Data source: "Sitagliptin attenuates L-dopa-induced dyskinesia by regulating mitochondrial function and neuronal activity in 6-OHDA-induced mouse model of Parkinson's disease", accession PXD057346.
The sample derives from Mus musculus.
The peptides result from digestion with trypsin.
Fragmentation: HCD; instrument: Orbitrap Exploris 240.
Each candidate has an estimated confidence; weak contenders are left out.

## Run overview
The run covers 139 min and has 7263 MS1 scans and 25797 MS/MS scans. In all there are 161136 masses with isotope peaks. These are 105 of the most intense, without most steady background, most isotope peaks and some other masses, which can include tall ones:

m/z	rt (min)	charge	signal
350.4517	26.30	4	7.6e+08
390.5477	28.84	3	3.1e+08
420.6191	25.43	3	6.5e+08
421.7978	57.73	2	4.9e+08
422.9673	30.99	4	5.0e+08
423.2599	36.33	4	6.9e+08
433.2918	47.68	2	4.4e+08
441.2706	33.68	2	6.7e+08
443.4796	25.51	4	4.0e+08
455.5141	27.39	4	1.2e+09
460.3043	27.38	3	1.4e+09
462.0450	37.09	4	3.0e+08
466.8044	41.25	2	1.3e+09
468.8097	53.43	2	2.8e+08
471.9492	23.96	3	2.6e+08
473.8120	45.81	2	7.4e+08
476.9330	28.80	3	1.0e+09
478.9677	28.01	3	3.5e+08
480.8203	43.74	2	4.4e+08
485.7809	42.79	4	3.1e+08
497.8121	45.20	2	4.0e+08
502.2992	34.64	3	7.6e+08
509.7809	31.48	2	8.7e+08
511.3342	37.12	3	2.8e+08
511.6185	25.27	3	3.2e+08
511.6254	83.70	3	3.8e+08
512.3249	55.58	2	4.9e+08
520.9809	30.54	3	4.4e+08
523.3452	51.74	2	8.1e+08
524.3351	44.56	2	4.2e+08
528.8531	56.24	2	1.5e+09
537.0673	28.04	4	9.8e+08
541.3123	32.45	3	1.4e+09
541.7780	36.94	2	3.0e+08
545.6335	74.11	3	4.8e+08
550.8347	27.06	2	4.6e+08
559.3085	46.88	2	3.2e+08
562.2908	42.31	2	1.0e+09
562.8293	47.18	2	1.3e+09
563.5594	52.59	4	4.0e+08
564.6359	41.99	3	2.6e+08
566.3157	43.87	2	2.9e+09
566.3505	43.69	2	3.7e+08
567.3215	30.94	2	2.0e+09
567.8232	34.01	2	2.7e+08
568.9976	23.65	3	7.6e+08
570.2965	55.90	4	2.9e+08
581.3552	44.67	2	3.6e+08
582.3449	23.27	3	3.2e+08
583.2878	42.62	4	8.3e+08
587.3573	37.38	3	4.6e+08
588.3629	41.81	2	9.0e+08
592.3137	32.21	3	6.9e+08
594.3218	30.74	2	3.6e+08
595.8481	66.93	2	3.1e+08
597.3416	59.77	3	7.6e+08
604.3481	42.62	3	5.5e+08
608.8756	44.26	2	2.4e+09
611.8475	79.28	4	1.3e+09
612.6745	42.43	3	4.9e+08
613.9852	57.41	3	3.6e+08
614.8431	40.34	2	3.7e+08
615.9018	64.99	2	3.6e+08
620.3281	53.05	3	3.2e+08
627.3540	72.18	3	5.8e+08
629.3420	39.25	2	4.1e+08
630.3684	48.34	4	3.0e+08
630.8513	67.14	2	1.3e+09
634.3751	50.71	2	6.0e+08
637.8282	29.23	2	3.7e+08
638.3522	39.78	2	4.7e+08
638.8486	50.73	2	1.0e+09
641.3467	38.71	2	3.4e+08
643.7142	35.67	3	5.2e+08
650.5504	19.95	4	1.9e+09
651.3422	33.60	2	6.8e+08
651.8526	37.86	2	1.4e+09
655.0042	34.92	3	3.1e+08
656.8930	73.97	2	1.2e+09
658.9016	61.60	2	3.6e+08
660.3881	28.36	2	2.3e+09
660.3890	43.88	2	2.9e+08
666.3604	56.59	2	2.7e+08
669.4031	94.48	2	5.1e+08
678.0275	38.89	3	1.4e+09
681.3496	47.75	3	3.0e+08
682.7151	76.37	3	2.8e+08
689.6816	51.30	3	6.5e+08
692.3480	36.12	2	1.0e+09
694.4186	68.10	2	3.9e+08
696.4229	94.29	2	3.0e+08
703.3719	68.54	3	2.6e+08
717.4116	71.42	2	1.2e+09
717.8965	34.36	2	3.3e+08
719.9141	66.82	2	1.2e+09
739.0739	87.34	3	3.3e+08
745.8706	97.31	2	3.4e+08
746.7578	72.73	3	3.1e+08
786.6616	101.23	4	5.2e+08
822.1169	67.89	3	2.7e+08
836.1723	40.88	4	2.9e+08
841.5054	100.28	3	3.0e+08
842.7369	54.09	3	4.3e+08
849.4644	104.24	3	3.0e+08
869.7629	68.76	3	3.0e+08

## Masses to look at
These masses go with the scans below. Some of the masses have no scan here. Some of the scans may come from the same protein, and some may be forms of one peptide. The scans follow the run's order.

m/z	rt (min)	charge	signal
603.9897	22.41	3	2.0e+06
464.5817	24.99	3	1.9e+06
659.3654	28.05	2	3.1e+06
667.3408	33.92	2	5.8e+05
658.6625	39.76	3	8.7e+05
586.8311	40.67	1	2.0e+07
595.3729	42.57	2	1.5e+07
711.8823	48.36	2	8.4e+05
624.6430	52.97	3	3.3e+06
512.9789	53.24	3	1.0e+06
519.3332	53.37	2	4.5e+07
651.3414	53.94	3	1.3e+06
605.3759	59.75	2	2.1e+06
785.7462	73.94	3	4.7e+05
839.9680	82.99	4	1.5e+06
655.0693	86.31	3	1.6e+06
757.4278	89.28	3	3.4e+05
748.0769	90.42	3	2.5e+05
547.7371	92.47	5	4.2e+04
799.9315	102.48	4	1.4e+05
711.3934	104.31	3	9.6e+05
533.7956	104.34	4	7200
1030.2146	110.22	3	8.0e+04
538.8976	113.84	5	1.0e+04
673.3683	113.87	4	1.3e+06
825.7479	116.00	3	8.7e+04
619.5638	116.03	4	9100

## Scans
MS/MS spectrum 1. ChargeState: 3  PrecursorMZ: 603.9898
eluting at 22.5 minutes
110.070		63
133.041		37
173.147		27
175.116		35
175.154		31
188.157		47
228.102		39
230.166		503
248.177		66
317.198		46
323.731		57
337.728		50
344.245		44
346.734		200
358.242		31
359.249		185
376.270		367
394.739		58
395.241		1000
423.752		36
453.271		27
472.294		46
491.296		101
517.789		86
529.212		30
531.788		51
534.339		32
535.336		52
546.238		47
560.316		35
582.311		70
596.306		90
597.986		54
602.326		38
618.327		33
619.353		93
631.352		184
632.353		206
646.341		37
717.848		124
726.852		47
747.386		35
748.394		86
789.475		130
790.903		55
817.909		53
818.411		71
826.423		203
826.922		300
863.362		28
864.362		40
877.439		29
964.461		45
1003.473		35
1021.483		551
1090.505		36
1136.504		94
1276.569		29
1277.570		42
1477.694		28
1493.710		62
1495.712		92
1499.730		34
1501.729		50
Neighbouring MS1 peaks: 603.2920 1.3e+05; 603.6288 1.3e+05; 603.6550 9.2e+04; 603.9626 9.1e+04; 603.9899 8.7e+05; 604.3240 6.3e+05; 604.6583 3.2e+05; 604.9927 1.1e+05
Assignment: (tmt)-SK(tmt)N(deam)GSEEQDK(tmt) (0.99)
From: Kinectin (Ktn1, Q61595)
Assignments:
b3^2+	395.24
y7	1021.48
tag ion	230.17
y1	376.27
b3	789.48
b9^2+	717.85
y2	491.30
y8	1136.50
y3	619.35
b7^2+	596.31
y4	748.39
parent-H2O^3+	597.99
b6^2+	531.79
b2^2+	337.73
b1	317.20
y6	964.46
y3-NH3	602.33
b4^2+	423.75
y7-H2O	1003.47
y9^2+	747.39
y5	877.44

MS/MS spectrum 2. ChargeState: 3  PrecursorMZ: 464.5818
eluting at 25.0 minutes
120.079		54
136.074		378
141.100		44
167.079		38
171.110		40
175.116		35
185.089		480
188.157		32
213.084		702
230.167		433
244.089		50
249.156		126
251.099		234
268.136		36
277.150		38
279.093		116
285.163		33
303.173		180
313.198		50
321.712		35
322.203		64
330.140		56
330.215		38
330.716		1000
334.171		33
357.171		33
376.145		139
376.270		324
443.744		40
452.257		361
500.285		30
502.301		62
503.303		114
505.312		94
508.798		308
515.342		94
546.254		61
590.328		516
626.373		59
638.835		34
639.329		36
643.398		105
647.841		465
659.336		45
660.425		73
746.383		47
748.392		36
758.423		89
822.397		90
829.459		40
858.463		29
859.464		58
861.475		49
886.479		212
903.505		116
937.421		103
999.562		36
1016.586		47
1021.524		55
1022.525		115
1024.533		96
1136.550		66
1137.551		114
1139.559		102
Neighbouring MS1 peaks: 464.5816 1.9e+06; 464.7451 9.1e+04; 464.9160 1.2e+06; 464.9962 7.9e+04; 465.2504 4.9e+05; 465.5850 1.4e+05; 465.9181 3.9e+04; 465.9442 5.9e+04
Assignment: PDYLGADQRK(tmt) (0.99)
From: 26S proteasome regulatory subunit 7 (Psmc2, P46471)
Assignments:
y3^2+	330.72
b2	213.08
y8^2+	590.33
a2	185.09
y9^2+	647.84
tag ion	230.17
immonium Y	136.07
y6^2+	452.26
y1	376.27
y7^2+	508.80
internal DY-CO	251.10
y6-NH3	886.48
b3	376.15
internal YL-CO	249.16
internal DY	279.09
y6	903.51
y3-NH3	643.40
y2-NH3	515.34
y4-NH3	758.42
y3	660.43
y3-NH3^2+	322.20
internal DQ	244.09
y7	1016.59
internal LG	171.11
y6-NH3^2+	443.74
y5-NH3	829.46
internal YL	277.15
y9-NH3^2+	639.33
y7-NH3	999.56
y9-H2O^2+	638.84
internal YLG	334.17
internal QR	285.16
internal LGAD	357.17
y7-NH3^2+	500.29

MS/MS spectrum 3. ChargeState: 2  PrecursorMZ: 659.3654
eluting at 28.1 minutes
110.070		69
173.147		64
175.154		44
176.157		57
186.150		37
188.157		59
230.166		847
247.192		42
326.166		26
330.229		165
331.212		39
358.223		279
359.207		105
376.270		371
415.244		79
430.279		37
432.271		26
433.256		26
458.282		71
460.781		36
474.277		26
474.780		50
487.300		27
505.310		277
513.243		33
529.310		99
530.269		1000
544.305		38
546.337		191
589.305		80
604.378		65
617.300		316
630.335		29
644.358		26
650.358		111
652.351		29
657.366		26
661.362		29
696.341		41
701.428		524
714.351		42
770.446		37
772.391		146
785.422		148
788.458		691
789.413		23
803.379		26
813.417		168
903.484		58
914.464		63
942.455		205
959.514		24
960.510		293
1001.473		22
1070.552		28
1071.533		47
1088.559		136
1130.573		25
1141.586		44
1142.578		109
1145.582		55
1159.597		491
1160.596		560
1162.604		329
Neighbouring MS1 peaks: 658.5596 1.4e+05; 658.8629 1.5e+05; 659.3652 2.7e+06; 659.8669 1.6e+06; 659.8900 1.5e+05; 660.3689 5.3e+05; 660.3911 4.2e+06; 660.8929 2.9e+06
Assignment: (tmt)-QGDSPVEK(tmt) (0.99)
From: Baculoviral IAP repeat-containing protein 2 (Birc2, Q62210)
Assignments:
b3	530.27
tag ion	230.17
y5	788.46
y4	701.43
y1	376.27
b4	617.30
y7	960.51
b1	358.22
y2	505.31
b7	942.46
b6	813.42
a1	330.23
a6	785.42
parent-H2O^2+	650.36
a4	589.31
b2	415.24
y3	604.38
a7	914.46
y6	903.48
b5	714.35
b5-H2O	696.34
y5-H2O	770.45
b3-NH3	513.24
y2-H2O	487.30
internal PVE	326.17

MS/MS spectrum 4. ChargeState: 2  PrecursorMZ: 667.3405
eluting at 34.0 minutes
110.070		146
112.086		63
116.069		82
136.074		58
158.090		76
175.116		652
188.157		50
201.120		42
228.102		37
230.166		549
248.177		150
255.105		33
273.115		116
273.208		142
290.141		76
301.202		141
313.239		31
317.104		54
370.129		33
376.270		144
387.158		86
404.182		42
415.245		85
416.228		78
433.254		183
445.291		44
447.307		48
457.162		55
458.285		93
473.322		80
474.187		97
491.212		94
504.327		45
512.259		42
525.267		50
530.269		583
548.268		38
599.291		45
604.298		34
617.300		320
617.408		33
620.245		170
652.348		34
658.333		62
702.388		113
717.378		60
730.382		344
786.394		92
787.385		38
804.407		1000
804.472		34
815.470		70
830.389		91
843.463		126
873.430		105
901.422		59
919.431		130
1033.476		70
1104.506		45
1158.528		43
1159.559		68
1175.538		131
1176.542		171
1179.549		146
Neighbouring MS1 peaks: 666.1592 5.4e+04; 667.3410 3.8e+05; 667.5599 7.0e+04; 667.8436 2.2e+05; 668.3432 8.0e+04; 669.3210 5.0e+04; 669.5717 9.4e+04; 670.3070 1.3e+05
Assignment: (tmt)-ANN(deam)SLISNDR (0.99)
From: Nitric oxide synthase 1 (Nos1, Q9Z0J4)
Assignments:
y7	804.41
y1	175.12
b3	530.27
tag ion	230.17
b5	730.38
b4	617.30
a1	273.21
b1	301.20
y8	919.43
b6	843.46
y2-NH3	273.12
a5	702.39
y4-NH3	474.19
y4	491.21
y7-H2O	786.39
y3-NH3	387.16
b2	415.25
y2	290.14
y1-NH3	158.09
y9	1033.48
a6	815.47
b9	1159.56
immonium R-NH3	112.09
parent-H2O^2+	658.33
y6	717.38
y8-H2O	901.42
internal NN(deam)S	317.10
b4-H2O	599.29
b3-H2O	512.26
y3	404.18
internal SL	201.12
y7-NH3	787.39
y5	604.30

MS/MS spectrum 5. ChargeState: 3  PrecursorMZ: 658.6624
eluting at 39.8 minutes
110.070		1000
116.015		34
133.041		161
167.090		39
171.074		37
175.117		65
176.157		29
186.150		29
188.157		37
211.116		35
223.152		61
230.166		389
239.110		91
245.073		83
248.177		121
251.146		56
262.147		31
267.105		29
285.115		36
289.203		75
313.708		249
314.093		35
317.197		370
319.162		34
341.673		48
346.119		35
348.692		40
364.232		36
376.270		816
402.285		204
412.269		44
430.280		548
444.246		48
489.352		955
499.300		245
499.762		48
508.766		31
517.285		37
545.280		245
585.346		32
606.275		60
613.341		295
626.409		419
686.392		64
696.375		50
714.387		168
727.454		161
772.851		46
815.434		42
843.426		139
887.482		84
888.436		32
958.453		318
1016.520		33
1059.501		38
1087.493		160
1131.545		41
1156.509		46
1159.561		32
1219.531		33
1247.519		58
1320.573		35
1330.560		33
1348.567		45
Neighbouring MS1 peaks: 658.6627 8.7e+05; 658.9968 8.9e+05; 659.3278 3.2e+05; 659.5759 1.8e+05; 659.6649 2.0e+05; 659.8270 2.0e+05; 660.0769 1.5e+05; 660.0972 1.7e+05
Assignment: (tmt)-SLS(-h2o)NTEDEC(cam)THLK(tmt) (0.85)
From: Sarcolemmal membrane-associated protein (Slmap, Q3URD3)
Assignments:
immonium H	110.07
y2	489.35
y1	376.27
b2	430.28
y3	626.41
tag ion	230.17
b1	317.20
b7	958.45
b4	613.34
y3^2+	313.71
b3	499.30
a2	402.29
b5	714.39
immonium C(cam)	133.04
y4	727.45
b8	1087.49
b6	843.43
internal TH	239.11
y5	887.48
internal ED	245.07
a1	289.20
a5	686.39
internal HL-CO	223.15
b9	1247.52
internal HL	251.15
b5-H2O	696.38
y6-H2O^2+	499.76
y5^2+	444.25
y11^2+	772.85
b10	1348.57
b2-H2O	412.27
a6	815.43
y7	1131.55
a8	1059.50
internal S(-h2o)NT	285.12
y4^2+	364.23
internal TED	346.12
internal TH-CO	211.12
a10	1320.57
a9	1219.53
y6	1016.52
b10-H2O	1330.56
a4	585.35
y6^2+	508.77
internal S(-h2o)NT-H2O	267.11

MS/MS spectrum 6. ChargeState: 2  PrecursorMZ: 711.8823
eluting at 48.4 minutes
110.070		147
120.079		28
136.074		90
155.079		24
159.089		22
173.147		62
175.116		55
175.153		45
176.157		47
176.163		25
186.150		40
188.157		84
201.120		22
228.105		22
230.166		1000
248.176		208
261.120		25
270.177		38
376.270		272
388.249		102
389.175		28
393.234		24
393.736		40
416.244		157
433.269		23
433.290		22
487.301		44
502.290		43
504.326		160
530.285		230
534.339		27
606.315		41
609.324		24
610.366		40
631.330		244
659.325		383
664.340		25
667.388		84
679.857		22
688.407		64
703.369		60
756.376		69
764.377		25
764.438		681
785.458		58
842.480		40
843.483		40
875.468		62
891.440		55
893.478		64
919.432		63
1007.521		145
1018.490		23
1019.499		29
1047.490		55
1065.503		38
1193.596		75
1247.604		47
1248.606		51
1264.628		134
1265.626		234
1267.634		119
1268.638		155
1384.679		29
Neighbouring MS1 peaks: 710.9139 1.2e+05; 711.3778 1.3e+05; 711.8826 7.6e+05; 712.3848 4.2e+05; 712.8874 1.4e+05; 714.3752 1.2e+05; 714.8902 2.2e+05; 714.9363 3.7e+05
Assignment: (tmt)-WNEPYQK(tmt) (0.99)
From: Tubby-related protein 4 (Tulp4, Q9JIL5)
Assignments:
tag ion	230.17
y4	764.44
b3	659.33
y1	376.27
a3	631.33
b2	530.29
y2	504.33
b1	416.24
y6	1007.52
a1	388.25
immonium Y	136.07
y3	667.39
b4	756.38
y5	893.48
b5	919.43
y5-H2O	875.47
parent-NH3^2+	703.37
b6	1047.49
a5	891.44
y2-NH3	487.30
a2	502.29
a6	1019.50
internal PYQ	389.18
internal PY	261.12
immonium W	159.09

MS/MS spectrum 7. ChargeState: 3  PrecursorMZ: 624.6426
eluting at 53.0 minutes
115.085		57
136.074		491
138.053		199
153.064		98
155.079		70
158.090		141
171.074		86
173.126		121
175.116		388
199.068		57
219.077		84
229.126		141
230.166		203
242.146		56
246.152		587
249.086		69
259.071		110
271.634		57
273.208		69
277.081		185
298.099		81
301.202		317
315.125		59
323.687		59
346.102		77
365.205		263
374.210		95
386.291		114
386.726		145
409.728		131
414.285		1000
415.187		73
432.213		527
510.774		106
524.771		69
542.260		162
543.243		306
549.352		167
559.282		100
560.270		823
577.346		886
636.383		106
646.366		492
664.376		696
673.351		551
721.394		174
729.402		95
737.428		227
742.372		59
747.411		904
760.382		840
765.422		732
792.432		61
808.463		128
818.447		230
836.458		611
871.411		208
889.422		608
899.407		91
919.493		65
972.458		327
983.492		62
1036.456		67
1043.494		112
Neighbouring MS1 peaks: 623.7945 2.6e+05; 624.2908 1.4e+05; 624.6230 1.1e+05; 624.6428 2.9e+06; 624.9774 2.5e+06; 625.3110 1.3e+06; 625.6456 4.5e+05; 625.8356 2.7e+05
Assignment: (tmt)-ALYSTAM(ox)ESIQGEAR (0.99)
From: Phosphatidylinositol 4-phosphate 5-kinase type-1 alpha (Pip5k1a, P70182)
Assignments:
b2	414.29
b5-H2O	747.41
b3	577.35
y7	760.38
y5	560.27
b5	765.42
b4	664.38
b6	836.46
y8	889.42
y2	246.15
y6	673.35
y4	432.21
b4-H2O	646.37
immonium Y	136.07
y1	175.12
y9-CH4SO	972.46
b1	301.20
y5-NH3	543.24
b6-H2O	818.45
a5	737.43
y8-H2O	871.41
tag ion	230.17
internal M(ox)E	277.08
a3	549.35
y5-H2O	542.26
y2-NH3	229.13
y1-NH3	158.09
a6	808.46
a2	386.29
y10-CH4SO	1043.49
internal M(ox)E-H2O	259.07
a4	636.38
internal AM(ox)	219.08
y4-NH3	415.19
a1	273.21
internal M(ox)E-CO	249.09
y9	1036.46
b7-CH4SO	919.49
b7	983.49
internal QGE	315.13
y7-H2O	742.37
y5-H2O^2+	271.63
internal IQ	242.15

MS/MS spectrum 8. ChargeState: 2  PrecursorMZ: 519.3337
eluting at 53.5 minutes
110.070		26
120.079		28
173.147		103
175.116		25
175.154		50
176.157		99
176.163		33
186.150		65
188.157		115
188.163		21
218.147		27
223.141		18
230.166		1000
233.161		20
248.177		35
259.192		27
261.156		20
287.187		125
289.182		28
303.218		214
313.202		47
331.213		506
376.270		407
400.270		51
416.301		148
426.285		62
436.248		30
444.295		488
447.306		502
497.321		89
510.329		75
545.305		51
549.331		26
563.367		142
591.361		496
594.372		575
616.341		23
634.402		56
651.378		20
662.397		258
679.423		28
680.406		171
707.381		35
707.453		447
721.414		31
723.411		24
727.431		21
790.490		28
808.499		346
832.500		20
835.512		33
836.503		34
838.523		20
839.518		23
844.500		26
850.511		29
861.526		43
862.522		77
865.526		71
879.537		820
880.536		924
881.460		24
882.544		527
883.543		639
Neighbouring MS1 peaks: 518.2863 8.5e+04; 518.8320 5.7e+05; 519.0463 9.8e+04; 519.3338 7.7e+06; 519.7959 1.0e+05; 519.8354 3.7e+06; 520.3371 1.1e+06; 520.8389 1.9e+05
Assignment: not identified

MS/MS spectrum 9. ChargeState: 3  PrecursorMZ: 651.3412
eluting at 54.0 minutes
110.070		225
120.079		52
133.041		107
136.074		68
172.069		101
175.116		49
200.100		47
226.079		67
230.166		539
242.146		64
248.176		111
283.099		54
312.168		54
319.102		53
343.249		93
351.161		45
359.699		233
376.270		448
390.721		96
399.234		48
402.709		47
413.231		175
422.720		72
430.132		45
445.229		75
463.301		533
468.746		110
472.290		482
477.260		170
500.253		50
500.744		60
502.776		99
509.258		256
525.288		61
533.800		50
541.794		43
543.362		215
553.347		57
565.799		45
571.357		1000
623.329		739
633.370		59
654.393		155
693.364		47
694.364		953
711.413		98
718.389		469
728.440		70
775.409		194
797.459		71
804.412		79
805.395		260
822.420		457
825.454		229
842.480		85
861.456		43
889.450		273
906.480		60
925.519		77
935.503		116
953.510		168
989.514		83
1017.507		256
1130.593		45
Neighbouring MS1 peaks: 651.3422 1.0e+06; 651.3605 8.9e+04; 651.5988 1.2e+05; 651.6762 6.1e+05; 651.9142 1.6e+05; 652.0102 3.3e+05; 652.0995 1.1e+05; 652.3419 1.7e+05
Assignment: (tmt)-LEVM(ox)GNQLQAC(cam)SK(tmt) (0.99)
From: Sarcolemmal membrane-associated protein (Slmap, Q3URD3)
Assignments:
b3	571.36
y4	694.36
y3	623.33
tag ion	230.17
y2	463.30
b2	472.29
b4	718.39
y5	822.42
y1	376.27
b6	889.45
b7	1017.51
b6-CH4SO	825.45
a3	543.36
b5	775.41
b7-CH4SO	953.51
b4-CH4SO	654.39
y6	935.50
immonium C(cam)	133.04
internal GN	172.07
b5-CH4SO	711.41
b1	343.25
a7	989.51
y5-H2O	804.41
internal QL	242.15
b3-H2O	553.35
y3^2+	312.17
internal M(ox)GN	319.10
y5-H2O^2+	402.71
internal QA	200.10
b8	1130.59
a6	861.46

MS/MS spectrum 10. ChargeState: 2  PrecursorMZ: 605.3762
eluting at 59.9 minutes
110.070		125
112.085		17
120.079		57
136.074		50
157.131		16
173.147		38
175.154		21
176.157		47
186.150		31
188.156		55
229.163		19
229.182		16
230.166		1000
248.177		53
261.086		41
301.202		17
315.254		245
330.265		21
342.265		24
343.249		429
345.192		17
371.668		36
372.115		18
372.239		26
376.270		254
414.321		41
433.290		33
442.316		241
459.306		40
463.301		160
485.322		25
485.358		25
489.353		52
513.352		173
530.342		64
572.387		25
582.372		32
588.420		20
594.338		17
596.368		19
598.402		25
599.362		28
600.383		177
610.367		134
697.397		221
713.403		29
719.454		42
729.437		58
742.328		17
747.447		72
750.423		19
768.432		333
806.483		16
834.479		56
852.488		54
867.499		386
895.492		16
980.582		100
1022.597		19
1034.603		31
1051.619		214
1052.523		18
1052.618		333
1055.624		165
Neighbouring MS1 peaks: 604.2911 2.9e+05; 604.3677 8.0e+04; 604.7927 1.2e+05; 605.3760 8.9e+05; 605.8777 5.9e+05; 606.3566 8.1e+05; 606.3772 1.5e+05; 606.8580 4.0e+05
Assignment: (tmt)-IVASFSK(tmt) (0.99)
From: F-box only protein 21 (Fbxo21, Q8VDH1)
Assignments:
tag ion	230.17
b1	343.25
y6	867.50
y5	768.43
y1	376.27
a1	315.25
b2	442.32
y4	697.40
b4	600.38
b3	513.35
y2	463.30
y3	610.37
b5	747.45
b5-H2O	729.44
immonium F	120.08
b6	834.48
a5	719.45
a2	414.32
b4-H2O	582.37
a3	485.36
a4	572.39
parent-H2O^2+	596.37
y5-H2O	750.42
a6	806.48

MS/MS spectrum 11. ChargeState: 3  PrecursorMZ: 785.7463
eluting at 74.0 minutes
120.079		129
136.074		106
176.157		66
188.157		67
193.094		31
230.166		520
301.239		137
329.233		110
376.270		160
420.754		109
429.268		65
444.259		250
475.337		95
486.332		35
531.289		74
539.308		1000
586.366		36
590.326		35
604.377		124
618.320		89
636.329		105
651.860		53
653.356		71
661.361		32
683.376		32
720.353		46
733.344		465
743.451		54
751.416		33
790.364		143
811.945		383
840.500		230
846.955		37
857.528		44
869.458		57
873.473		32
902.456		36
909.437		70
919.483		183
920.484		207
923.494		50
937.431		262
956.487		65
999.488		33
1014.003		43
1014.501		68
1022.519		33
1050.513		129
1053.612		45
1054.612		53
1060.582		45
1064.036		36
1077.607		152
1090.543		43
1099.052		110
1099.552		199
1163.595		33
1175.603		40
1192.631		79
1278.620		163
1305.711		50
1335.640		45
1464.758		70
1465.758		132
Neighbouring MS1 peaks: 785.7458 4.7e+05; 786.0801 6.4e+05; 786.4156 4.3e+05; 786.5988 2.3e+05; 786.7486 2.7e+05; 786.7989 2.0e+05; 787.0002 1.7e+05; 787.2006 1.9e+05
Assignment: (tmt)-VDSSN(deam)GFLIDGYPREVK(tmt) (0.99)
From: Adenylate kinase isoenzyme 1 (Ak1, Q9R0Y5)
Assignments:
y7^2+	539.31
tag ion	230.17
b5	733.34
y12^2+	811.95
b7	937.43
b2	444.26
y5-NH3	840.50
b10	1278.62
y1	376.27
y7	1077.61
b6	790.36
a1	301.24
immonium F	120.08
b8	1050.51
y3	604.38
b1	329.23
y5-NH3^2+	420.75
immonium Y	136.07
y2	475.34
b4	618.32
y8	1192.63
b3	531.29
y9^2+	653.36
a7	909.44
y16^2+ M+1	1014.50
y15^2+	956.49
y5^2+	429.27
y13^2+	869.46
y4-NH3	743.45
y9	1305.71
y7-NH3	1060.58
b11	1335.64
y5	857.53
y16^2+	1014.00
y8-NH3	1175.60
y3-H2O	586.37
a4	590.33
a8	1022.52
b9	1163.60

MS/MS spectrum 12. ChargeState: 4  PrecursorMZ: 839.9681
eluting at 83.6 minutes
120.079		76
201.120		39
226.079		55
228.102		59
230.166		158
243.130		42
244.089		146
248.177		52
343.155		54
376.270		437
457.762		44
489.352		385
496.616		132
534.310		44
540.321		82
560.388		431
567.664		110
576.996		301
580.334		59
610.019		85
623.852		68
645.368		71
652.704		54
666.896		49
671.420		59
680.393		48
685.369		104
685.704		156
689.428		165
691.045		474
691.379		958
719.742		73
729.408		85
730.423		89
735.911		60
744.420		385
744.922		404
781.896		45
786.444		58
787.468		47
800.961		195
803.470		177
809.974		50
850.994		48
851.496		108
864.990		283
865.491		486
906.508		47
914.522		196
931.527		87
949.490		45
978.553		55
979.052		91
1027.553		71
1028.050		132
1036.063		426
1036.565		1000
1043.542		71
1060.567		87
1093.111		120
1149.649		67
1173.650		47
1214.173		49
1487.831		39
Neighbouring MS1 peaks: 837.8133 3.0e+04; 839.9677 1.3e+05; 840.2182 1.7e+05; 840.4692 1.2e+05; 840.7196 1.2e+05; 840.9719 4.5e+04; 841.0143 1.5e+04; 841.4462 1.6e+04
Assignment: (tmt)-RASK(tmt)EESLQIQVQDILEQNEALK(tmt) (0.99)
From: Kinectin (Ktn1, Q61595)
Assignments:
b14^2+ M+1	1036.57
b14^3+ M+1	691.38
b11^2+ M+1	865.49
b14^3+	691.05
y1	376.27
y3	560.39
b14^2+	1036.06
b9^2+ M+1	744.92
b9^2+	744.42
y2	489.35
b11^3+	577.00
b11^2+	864.99
b12^2+	914.52
b10^2+	800.96
y5	803.47
y4	689.43
tag ion	230.17
internal QD	244.09
b9^3+	496.62
b14-NH3^2+ M+1	1028.05
b13^2+ M+1	979.05
y6	931.53
y7	1060.57
b12^3+	610.02
y7-NH3	1043.54
b14-NH3^2+	1027.55
internal ASK(tmt)E	645.37
b7^2+	623.85
b9-NH3^2+	735.91
y4-H2O	671.42
b6^2+	580.33
y5-NH3	786.44
b13^2+	978.55
b13^3+	652.70
internal VQD	343.16
b8^2+	680.39
y8	1173.65
b10^3+	534.31
internal LE	243.13
b9	1487.83
internal SL	201.12

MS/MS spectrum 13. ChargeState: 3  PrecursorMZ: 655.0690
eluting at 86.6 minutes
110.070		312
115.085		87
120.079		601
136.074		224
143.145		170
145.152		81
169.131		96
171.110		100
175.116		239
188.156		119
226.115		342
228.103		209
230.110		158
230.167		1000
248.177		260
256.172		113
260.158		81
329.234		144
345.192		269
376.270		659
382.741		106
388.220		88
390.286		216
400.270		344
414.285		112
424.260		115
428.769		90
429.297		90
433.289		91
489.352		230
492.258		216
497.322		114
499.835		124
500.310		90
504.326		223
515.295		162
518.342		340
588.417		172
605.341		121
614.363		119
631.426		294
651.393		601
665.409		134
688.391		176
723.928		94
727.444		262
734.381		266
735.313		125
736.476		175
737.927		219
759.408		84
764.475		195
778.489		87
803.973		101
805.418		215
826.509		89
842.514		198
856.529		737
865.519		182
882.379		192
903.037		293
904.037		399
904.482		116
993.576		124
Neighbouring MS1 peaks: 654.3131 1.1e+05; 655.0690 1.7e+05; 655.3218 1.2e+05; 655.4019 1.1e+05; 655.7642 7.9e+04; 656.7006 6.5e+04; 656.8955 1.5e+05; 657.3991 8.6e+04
Assignment: (tmt)-DFLEAVNK(tmt)VIK(tmt) (0.99)
From: 26S proteasome regulatory subunit 7 (Psmc2, P46471)
Assignments:
tag ion	230.17
y1	376.27
immonium F	120.08
b1	345.19
b4	734.38
y2	489.35
b9^2+	737.93
b2	492.26
b5	805.42
b8^2+	688.39
y9^2+	736.48
y3	588.42
b3	605.34
b6	904.48

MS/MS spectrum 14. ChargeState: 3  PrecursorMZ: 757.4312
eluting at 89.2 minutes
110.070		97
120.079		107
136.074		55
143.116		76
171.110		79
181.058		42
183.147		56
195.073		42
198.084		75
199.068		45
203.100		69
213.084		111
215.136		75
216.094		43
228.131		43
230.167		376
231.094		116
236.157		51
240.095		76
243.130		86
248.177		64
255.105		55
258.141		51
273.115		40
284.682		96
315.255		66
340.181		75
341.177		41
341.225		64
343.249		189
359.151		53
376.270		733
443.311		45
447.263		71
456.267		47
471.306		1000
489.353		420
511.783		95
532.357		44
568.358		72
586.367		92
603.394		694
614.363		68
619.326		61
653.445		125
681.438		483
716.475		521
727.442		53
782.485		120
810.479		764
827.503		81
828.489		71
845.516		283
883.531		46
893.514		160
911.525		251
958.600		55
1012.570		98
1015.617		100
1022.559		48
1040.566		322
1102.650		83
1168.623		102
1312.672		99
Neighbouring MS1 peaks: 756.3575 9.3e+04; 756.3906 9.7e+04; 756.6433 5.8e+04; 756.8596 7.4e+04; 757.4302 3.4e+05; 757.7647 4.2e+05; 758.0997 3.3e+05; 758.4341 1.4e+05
Assignment: (tmt)-IQPLETEQSGLELNLK(tmt) (0.99)
From: Cytoplasmic dynein 2 heavy chain 1 (Dync2h1, Q45VK7)
Assignments:
b2	471.31
b5	810.48
y1	376.27
y3	603.39
y4	716.48
b4	681.44
y2	489.35
tag ion	230.17
b7	1040.57
y5	845.52
b6	911.53
b1	343.25
b6-H2O	893.51
a4	653.45
a5	782.49
internal ET	231.09
internal ET-H2O	213.08
b8	1168.62
y7	1015.62
b10	1312.67
a7	1012.57
y3-NH3	586.37
internal LE	243.13
y8	1102.65
y5-H2O	827.50
internal GL	171.11
internal GL-CO	143.12
internal PLE	340.18
internal QS-H2O	198.08
internal LE-CO	215.14
b3	568.36
y5-NH3	828.49
internal ET-CO	203.10
a1	315.26
internal QSG-H2O	255.11
y6	958.60
internal TEQ	359.15
internal SGL	258.14
b7-H2O	1022.56
a6	883.53
a2	443.31
internal LN	228.13
internal QS	216.09
internal QSG	273.12

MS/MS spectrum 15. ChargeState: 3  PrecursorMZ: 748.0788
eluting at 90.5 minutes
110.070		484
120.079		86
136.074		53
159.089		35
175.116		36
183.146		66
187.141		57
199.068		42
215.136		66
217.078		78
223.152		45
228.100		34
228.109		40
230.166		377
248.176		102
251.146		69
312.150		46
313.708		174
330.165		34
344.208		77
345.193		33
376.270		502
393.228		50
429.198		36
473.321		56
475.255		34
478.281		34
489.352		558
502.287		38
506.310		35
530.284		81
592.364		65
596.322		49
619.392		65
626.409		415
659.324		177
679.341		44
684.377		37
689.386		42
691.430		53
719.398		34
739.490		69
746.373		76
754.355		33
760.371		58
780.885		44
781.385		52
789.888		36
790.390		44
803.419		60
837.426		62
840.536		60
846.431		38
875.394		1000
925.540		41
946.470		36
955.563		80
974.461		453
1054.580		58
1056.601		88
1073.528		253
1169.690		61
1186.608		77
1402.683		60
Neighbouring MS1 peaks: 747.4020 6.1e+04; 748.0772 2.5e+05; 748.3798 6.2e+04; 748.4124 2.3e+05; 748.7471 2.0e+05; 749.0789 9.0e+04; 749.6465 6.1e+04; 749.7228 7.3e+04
Assignment: (tmt)-NWETDVVLTDTLHLK(tmt) (0.99)
From: Nitric oxide synthase 1 (Nos1, Q9Z0J4)
Assignments:
b5	875.39
y2	489.35
y1	376.27
immonium H	110.07
b6	974.46
y3	626.41
tag ion	230.17
b7	1073.53
b3	659.32
y3^2+	313.71
y7	1056.60
b2	530.28
y6	955.56
internal TD	217.08
b1	344.21
b8	1186.61
y4	739.49
internal LH	251.15
internal LT	215.14
y8	1169.69
y5	840.54
b10	1402.68
b4	760.37
internal LT-CO	187.14
internal LH-CO	223.15
internal TD-H2O	199.07
a2	502.29
a6	946.47
immonium W	159.09
y6^2+	478.28

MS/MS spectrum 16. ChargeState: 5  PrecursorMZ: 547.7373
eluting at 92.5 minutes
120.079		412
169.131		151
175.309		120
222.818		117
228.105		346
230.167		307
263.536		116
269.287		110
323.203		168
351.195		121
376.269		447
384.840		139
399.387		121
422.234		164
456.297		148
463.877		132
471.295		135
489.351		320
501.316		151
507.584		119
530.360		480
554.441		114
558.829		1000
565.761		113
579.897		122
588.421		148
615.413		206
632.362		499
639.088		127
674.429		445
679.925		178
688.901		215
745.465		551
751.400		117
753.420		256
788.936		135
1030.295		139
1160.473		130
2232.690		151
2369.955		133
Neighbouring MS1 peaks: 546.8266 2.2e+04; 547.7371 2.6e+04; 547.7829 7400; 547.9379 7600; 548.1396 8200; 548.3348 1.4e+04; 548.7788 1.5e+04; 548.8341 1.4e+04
Compared with scan 13, this peptide measures about 771.46 Da heavier. The peaks in common include scan 13's y1, y2 and y3.
Assignment: (tmt)-IATEK(tmt)DFLEAVNK(tmt)VIK(tmt) (0.99)
From: 26S proteasome regulatory subunit 7 (Psmc2, P46471)
Assignments:
b6^2+	558.83
b7^2+	632.36
y5^2+	530.36
y1	376.27
immonium F	120.08
y2	489.35
tag ion	230.17
b9^2+	753.42
b8^2+	688.90
y7^2+	615.41
y8^2+	679.93
b5^2+	501.32
y3	588.42
b10^2+	788.94
y6^2+	579.90

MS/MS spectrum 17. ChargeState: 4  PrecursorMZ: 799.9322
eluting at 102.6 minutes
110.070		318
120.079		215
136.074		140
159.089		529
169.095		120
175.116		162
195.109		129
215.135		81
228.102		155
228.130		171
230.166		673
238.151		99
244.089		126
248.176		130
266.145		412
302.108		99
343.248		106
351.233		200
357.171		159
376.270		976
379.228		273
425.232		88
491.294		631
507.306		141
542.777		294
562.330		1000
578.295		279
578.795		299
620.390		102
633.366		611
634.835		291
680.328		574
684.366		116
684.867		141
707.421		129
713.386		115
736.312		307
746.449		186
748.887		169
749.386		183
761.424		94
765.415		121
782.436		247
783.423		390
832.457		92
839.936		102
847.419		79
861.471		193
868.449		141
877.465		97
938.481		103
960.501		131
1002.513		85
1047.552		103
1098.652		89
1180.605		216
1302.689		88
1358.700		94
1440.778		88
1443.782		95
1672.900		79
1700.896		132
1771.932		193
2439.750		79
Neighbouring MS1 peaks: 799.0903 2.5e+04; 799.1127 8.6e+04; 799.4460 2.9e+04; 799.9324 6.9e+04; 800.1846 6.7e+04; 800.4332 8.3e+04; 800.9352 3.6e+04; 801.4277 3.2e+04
Assignment: INELTGIK(tmt)ESDTGLAPPALWDLAADK(tmt) (0.90)
From: 26S proteasome regulatory subunit 7 (Psmc2, P46471)
Assignments:
y3	562.33
y1	376.27
tag ion	230.17
y2	491.29
y4	633.37
internal PPALWD	680.33
immonium W	159.09
internal APP	266.15
internal LAPP	379.23
y6	861.47
b15	1771.93
y5	746.45
b2	228.13
b3	357.17
b14	1700.90
y11^2+	713.39
y7	1047.55
b15-H2O^2+	877.47
b8	1098.65
a14	1672.90

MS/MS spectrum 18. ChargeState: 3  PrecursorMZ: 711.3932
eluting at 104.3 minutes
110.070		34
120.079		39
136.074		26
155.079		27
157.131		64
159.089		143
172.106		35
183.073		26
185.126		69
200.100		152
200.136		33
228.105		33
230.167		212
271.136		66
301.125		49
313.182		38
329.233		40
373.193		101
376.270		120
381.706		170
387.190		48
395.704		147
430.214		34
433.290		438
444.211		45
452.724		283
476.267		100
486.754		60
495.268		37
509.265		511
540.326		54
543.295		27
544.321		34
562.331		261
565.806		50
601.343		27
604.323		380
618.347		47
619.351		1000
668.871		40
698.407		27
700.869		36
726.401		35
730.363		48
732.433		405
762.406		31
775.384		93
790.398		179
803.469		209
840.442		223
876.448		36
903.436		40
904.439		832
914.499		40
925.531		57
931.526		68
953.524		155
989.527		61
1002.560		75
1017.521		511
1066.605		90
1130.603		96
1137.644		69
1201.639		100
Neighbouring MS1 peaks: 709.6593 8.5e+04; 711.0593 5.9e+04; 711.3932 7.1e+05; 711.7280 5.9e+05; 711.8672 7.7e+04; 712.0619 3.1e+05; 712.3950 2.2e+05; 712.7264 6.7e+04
Assignment: (tmt)-VM(ox)QWNILAQALGEGK(tmt) (0.99)
From: Nocturnin (Noct, O35710)
Assignments:
y4	619.35
b5	904.44
b6	1017.52
y2	433.29
y5	732.43
b3	604.32
y3	562.33
b5-CH4SO	840.44
tag ion	230.17
y6	803.47
b4	790.40
b6-CH4SO	953.52
internal AQ	200.10
immonium W	159.09
y1	376.27
b8	1201.64
b2	476.27
b7	1130.60
b7-CH4SO	1066.61
y8	1002.56
internal LA	185.13
b8-CH4SO	1137.64
y7	931.53
internal AQA	271.14
internal LA-CO	157.13
a6	989.53
b3-CH4SO	540.33
internal WN	301.13
b1	329.23
y7-NH3	914.50
internal LAQ	313.18
a5	876.45
internal AQ-CO	172.11
b4-CH4SO	726.40
y3-H2O	544.32
a4	762.41
y4-H2O	601.34

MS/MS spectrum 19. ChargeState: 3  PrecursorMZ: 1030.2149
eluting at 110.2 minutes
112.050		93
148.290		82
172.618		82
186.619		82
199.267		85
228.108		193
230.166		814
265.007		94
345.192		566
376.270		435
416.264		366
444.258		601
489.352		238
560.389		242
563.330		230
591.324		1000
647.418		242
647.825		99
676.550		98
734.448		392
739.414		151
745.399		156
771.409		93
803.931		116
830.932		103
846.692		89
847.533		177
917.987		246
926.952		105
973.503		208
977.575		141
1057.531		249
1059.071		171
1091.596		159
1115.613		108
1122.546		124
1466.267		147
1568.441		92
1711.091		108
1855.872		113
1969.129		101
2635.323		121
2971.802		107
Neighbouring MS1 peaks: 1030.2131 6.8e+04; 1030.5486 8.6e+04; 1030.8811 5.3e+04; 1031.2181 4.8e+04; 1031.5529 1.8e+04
Assignment: (tmt)-DVFPGIDFK(tmt)EVEYDELSSALK(tmt) (0.99)
From: Cytoplasmic dynein 2 heavy chain 1 (Dync2h1, Q45VK7)
Assignments:
b3	591.32
tag ion	230.17
b2	444.26
b1	345.19
y1	376.27
y5	734.45
a2	416.26
b12^2+	917.99
y4	647.42
y3	560.39
y2	489.35
a3	563.33
b7	973.50
y6	847.53
y8	1091.60
b5	745.40
b9^2+	739.41
b10^2+	803.93

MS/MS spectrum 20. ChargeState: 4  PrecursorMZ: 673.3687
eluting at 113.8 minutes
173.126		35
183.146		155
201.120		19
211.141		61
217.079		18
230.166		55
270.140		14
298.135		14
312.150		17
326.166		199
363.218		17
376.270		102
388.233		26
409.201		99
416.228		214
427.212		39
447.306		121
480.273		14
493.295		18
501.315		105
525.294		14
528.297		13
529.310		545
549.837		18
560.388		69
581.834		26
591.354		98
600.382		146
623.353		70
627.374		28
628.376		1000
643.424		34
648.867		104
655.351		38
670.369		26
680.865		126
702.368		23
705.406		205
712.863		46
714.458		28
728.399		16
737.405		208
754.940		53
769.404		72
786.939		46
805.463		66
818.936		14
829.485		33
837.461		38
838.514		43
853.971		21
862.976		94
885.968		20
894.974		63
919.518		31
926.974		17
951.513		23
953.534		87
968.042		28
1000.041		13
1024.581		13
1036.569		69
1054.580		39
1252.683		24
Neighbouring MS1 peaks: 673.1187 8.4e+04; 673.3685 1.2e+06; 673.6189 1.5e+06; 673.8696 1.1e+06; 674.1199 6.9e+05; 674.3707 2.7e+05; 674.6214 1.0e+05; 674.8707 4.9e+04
Assignment: (tmt)-GELVPLDTVLDM(ox)LRDAM(ox)LAK(tmt) (0.99)
From: Adenylate kinase isoenzyme 1 (Ak1, Q9R0Y5)
Assignments:
b4	628.38
b3	529.31
b2	416.23
y11-CH4SO^2+	737.41
internal PLD	326.17
internal PL-CO	183.15
a4	600.38
y10-CH4SO^2+	680.87
y2	447.31
a3	501.32
y1	376.27
b7	953.53
y11^2+	769.40
y9-CH4SO^2+	623.35
y3	560.39
b8-H2O	1036.57
y14-CH4SO^2+	894.97
internal PL	211.14
tag ion	230.17
y10^2+	712.86
y12-CH4SO^2+	786.94
b6	838.51
internal PLDT	427.21
b8	1054.58
y9^2+	655.35
internal TV-CO	173.13
y4-CH4SO	643.42
y6-CH4SO	829.49
y5-CH4SO	714.46
y8^2+	581.83
internal TV	201.12
y8-CH4SO^2+	549.84
y7-CH4SO^2+	493.30
internal DT	217.08
y14^2+	926.97
y12^2+	818.94
y7^2+	525.29

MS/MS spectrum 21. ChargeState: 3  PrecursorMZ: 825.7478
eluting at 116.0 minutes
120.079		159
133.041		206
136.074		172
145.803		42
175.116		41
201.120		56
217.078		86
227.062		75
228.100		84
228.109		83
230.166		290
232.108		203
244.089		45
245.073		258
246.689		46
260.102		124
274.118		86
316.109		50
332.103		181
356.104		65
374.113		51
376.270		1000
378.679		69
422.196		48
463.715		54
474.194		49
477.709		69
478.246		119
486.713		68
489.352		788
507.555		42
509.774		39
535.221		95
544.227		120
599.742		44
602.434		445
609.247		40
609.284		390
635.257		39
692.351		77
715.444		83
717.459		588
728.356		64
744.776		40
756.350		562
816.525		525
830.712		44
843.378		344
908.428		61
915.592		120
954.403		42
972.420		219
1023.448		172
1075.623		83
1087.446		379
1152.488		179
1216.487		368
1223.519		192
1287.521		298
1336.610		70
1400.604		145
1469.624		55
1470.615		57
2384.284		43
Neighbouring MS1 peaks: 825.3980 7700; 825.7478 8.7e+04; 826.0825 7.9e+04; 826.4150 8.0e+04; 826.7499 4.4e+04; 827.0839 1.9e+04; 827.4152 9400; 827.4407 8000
Assignment: (tmt)-TM(ox)MFSEDEALC(cam)VVDLLK(tmt) (0.95)
From: Kinectin (Ktn1, Q61595)
Assignments:
y1	376.27
y2	489.35
y4	717.46
b4	756.35
y5	816.53
y3	602.43
b3	609.28
b7	1087.45
b8	1216.49
b5	843.38
b9	1287.52
tag ion	230.17
internal ED	245.07
b6	972.42
immonium C(cam)	133.04
internal C(cam)V-CO	232.11
b9-CH4SO	1223.52
internal SED	332.10
b8-CH4SO	1152.49
b7-CH4SO	1023.45
immonium F	120.08
b10	1400.60
internal C(cam)V	260.10
y6	915.59
b2	478.25
internal SE	217.08
internal LC(cam)	274.12
y7	1075.62
b4-CH4SO	692.35
internal ED-H2O	227.06
b10-CH4SO	1336.61
internal EDE-H2O	356.10
a4	728.36
b6-CH4SO	908.43
internal EDE	374.11
internal DEA	316.11
internal EALC(cam)	474.19
b6-H2O	954.40

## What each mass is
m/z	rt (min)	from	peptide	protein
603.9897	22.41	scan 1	(tmt)-SK(tmt)N(deam)GSEEQDK(tmt)	Ktn1
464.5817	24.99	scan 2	PDYLGADQRK(tmt)	Psmc2
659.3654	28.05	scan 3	(tmt)-QGDSPVEK(tmt)	Birc2
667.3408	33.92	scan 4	(tmt)-ANN(deam)SLISNDR	Nos1
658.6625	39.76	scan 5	(tmt)-SLS(-h2o)NTEDEC(cam)THLK(tmt)	Slmap
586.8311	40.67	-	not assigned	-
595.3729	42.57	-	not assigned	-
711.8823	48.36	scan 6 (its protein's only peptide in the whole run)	(tmt)-WNEPYQK(tmt)	Tulp4 (rests on one peptide)
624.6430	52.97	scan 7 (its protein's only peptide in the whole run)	(tmt)-ALYSTAM(ox)ESIQGEAR	Pip5k1a (rests on one peptide)
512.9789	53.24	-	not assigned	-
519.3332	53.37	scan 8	not assigned	-
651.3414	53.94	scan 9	(tmt)-LEVM(ox)GNQLQAC(cam)SK(tmt)	Slmap
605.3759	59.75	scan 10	(tmt)-IVASFSK(tmt)	Fbxo21
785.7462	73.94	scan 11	(tmt)-VDSSN(deam)GFLIDGYPREVK(tmt)	Ak1
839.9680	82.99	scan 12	(tmt)-RASK(tmt)EESLQIQVQDILEQNEALK(tmt)	Ktn1
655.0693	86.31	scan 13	(tmt)-DFLEAVNK(tmt)VIK(tmt)	Psmc2
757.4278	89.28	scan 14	(tmt)-IQPLETEQSGLELNLK(tmt)	Dync2h1
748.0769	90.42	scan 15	(tmt)-NWETDVVLTDTLHLK(tmt)	Nos1
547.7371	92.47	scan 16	(tmt)-IATEK(tmt)DFLEAVNK(tmt)VIK(tmt)	Psmc2
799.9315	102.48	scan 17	INELTGIK(tmt)ESDTGLAPPALWDLAADK(tmt)	Psmc2
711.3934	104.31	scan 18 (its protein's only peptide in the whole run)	(tmt)-VM(ox)QWNILAQALGEGK(tmt)	Noct (rests on one peptide)
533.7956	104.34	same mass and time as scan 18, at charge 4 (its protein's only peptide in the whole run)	(tmt)-VM(ox)QWNILAQALGEGK(tmt)	Noct (rests on one peptide)
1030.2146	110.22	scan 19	(tmt)-DVFPGIDFK(tmt)EVEYDELSSALK(tmt)	Dync2h1
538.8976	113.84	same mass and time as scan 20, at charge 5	(tmt)-GELVPLDTVLDM(ox)LRDAM(ox)LAK(tmt)	Ak1
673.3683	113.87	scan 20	(tmt)-GELVPLDTVLDM(ox)LRDAM(ox)LAK(tmt)	Ak1
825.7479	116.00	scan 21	(tmt)-TM(ox)MFSEDEALC(cam)VVDLLK(tmt)	Ktn1
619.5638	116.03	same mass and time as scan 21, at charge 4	(tmt)-TM(ox)MFSEDEALC(cam)VVDLLK(tmt)	Ktn1

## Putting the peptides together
- Scans 1, 12 and 21: 3 peptides of Kinectin (Ktn1, Q61595). These scans cover residues 172-181, 296-312 and 563-585 of its 1327 residues.
- Scans 2, 13, 16 and 17: 4 peptides of 26S proteasome regulatory subunit 7 (Psmc2, P46471). These scans cover residues 2-11, 59-84 and 403-418 of its 433 residues.
- Scans 4 and 15: 2 peptides of Nitric oxide synthase 1 (Nos1, Q9Z0J4). These scans cover residues 305-319 and 953-962 of its 1429 residues.
- Scans 5 and 9: 2 peptides of Sarcolemmal membrane-associated protein (Slmap, Q3URD3). These scans cover residues 217-229 and 278-290 of its 845 residues.
- Scans 11 and 20: 2 peptides of Adenylate kinase isoenzyme 1 (Ak1, Q9R0Y5). These scans cover residues 64-100 of its 194 residues.
- Scans 14 and 19: 2 peptides of Cytoplasmic dynein 2 heavy chain 1 (Dync2h1, Q45VK7). These scans cover residues 1924-1944 and 3105-3120 of its 4306 residues.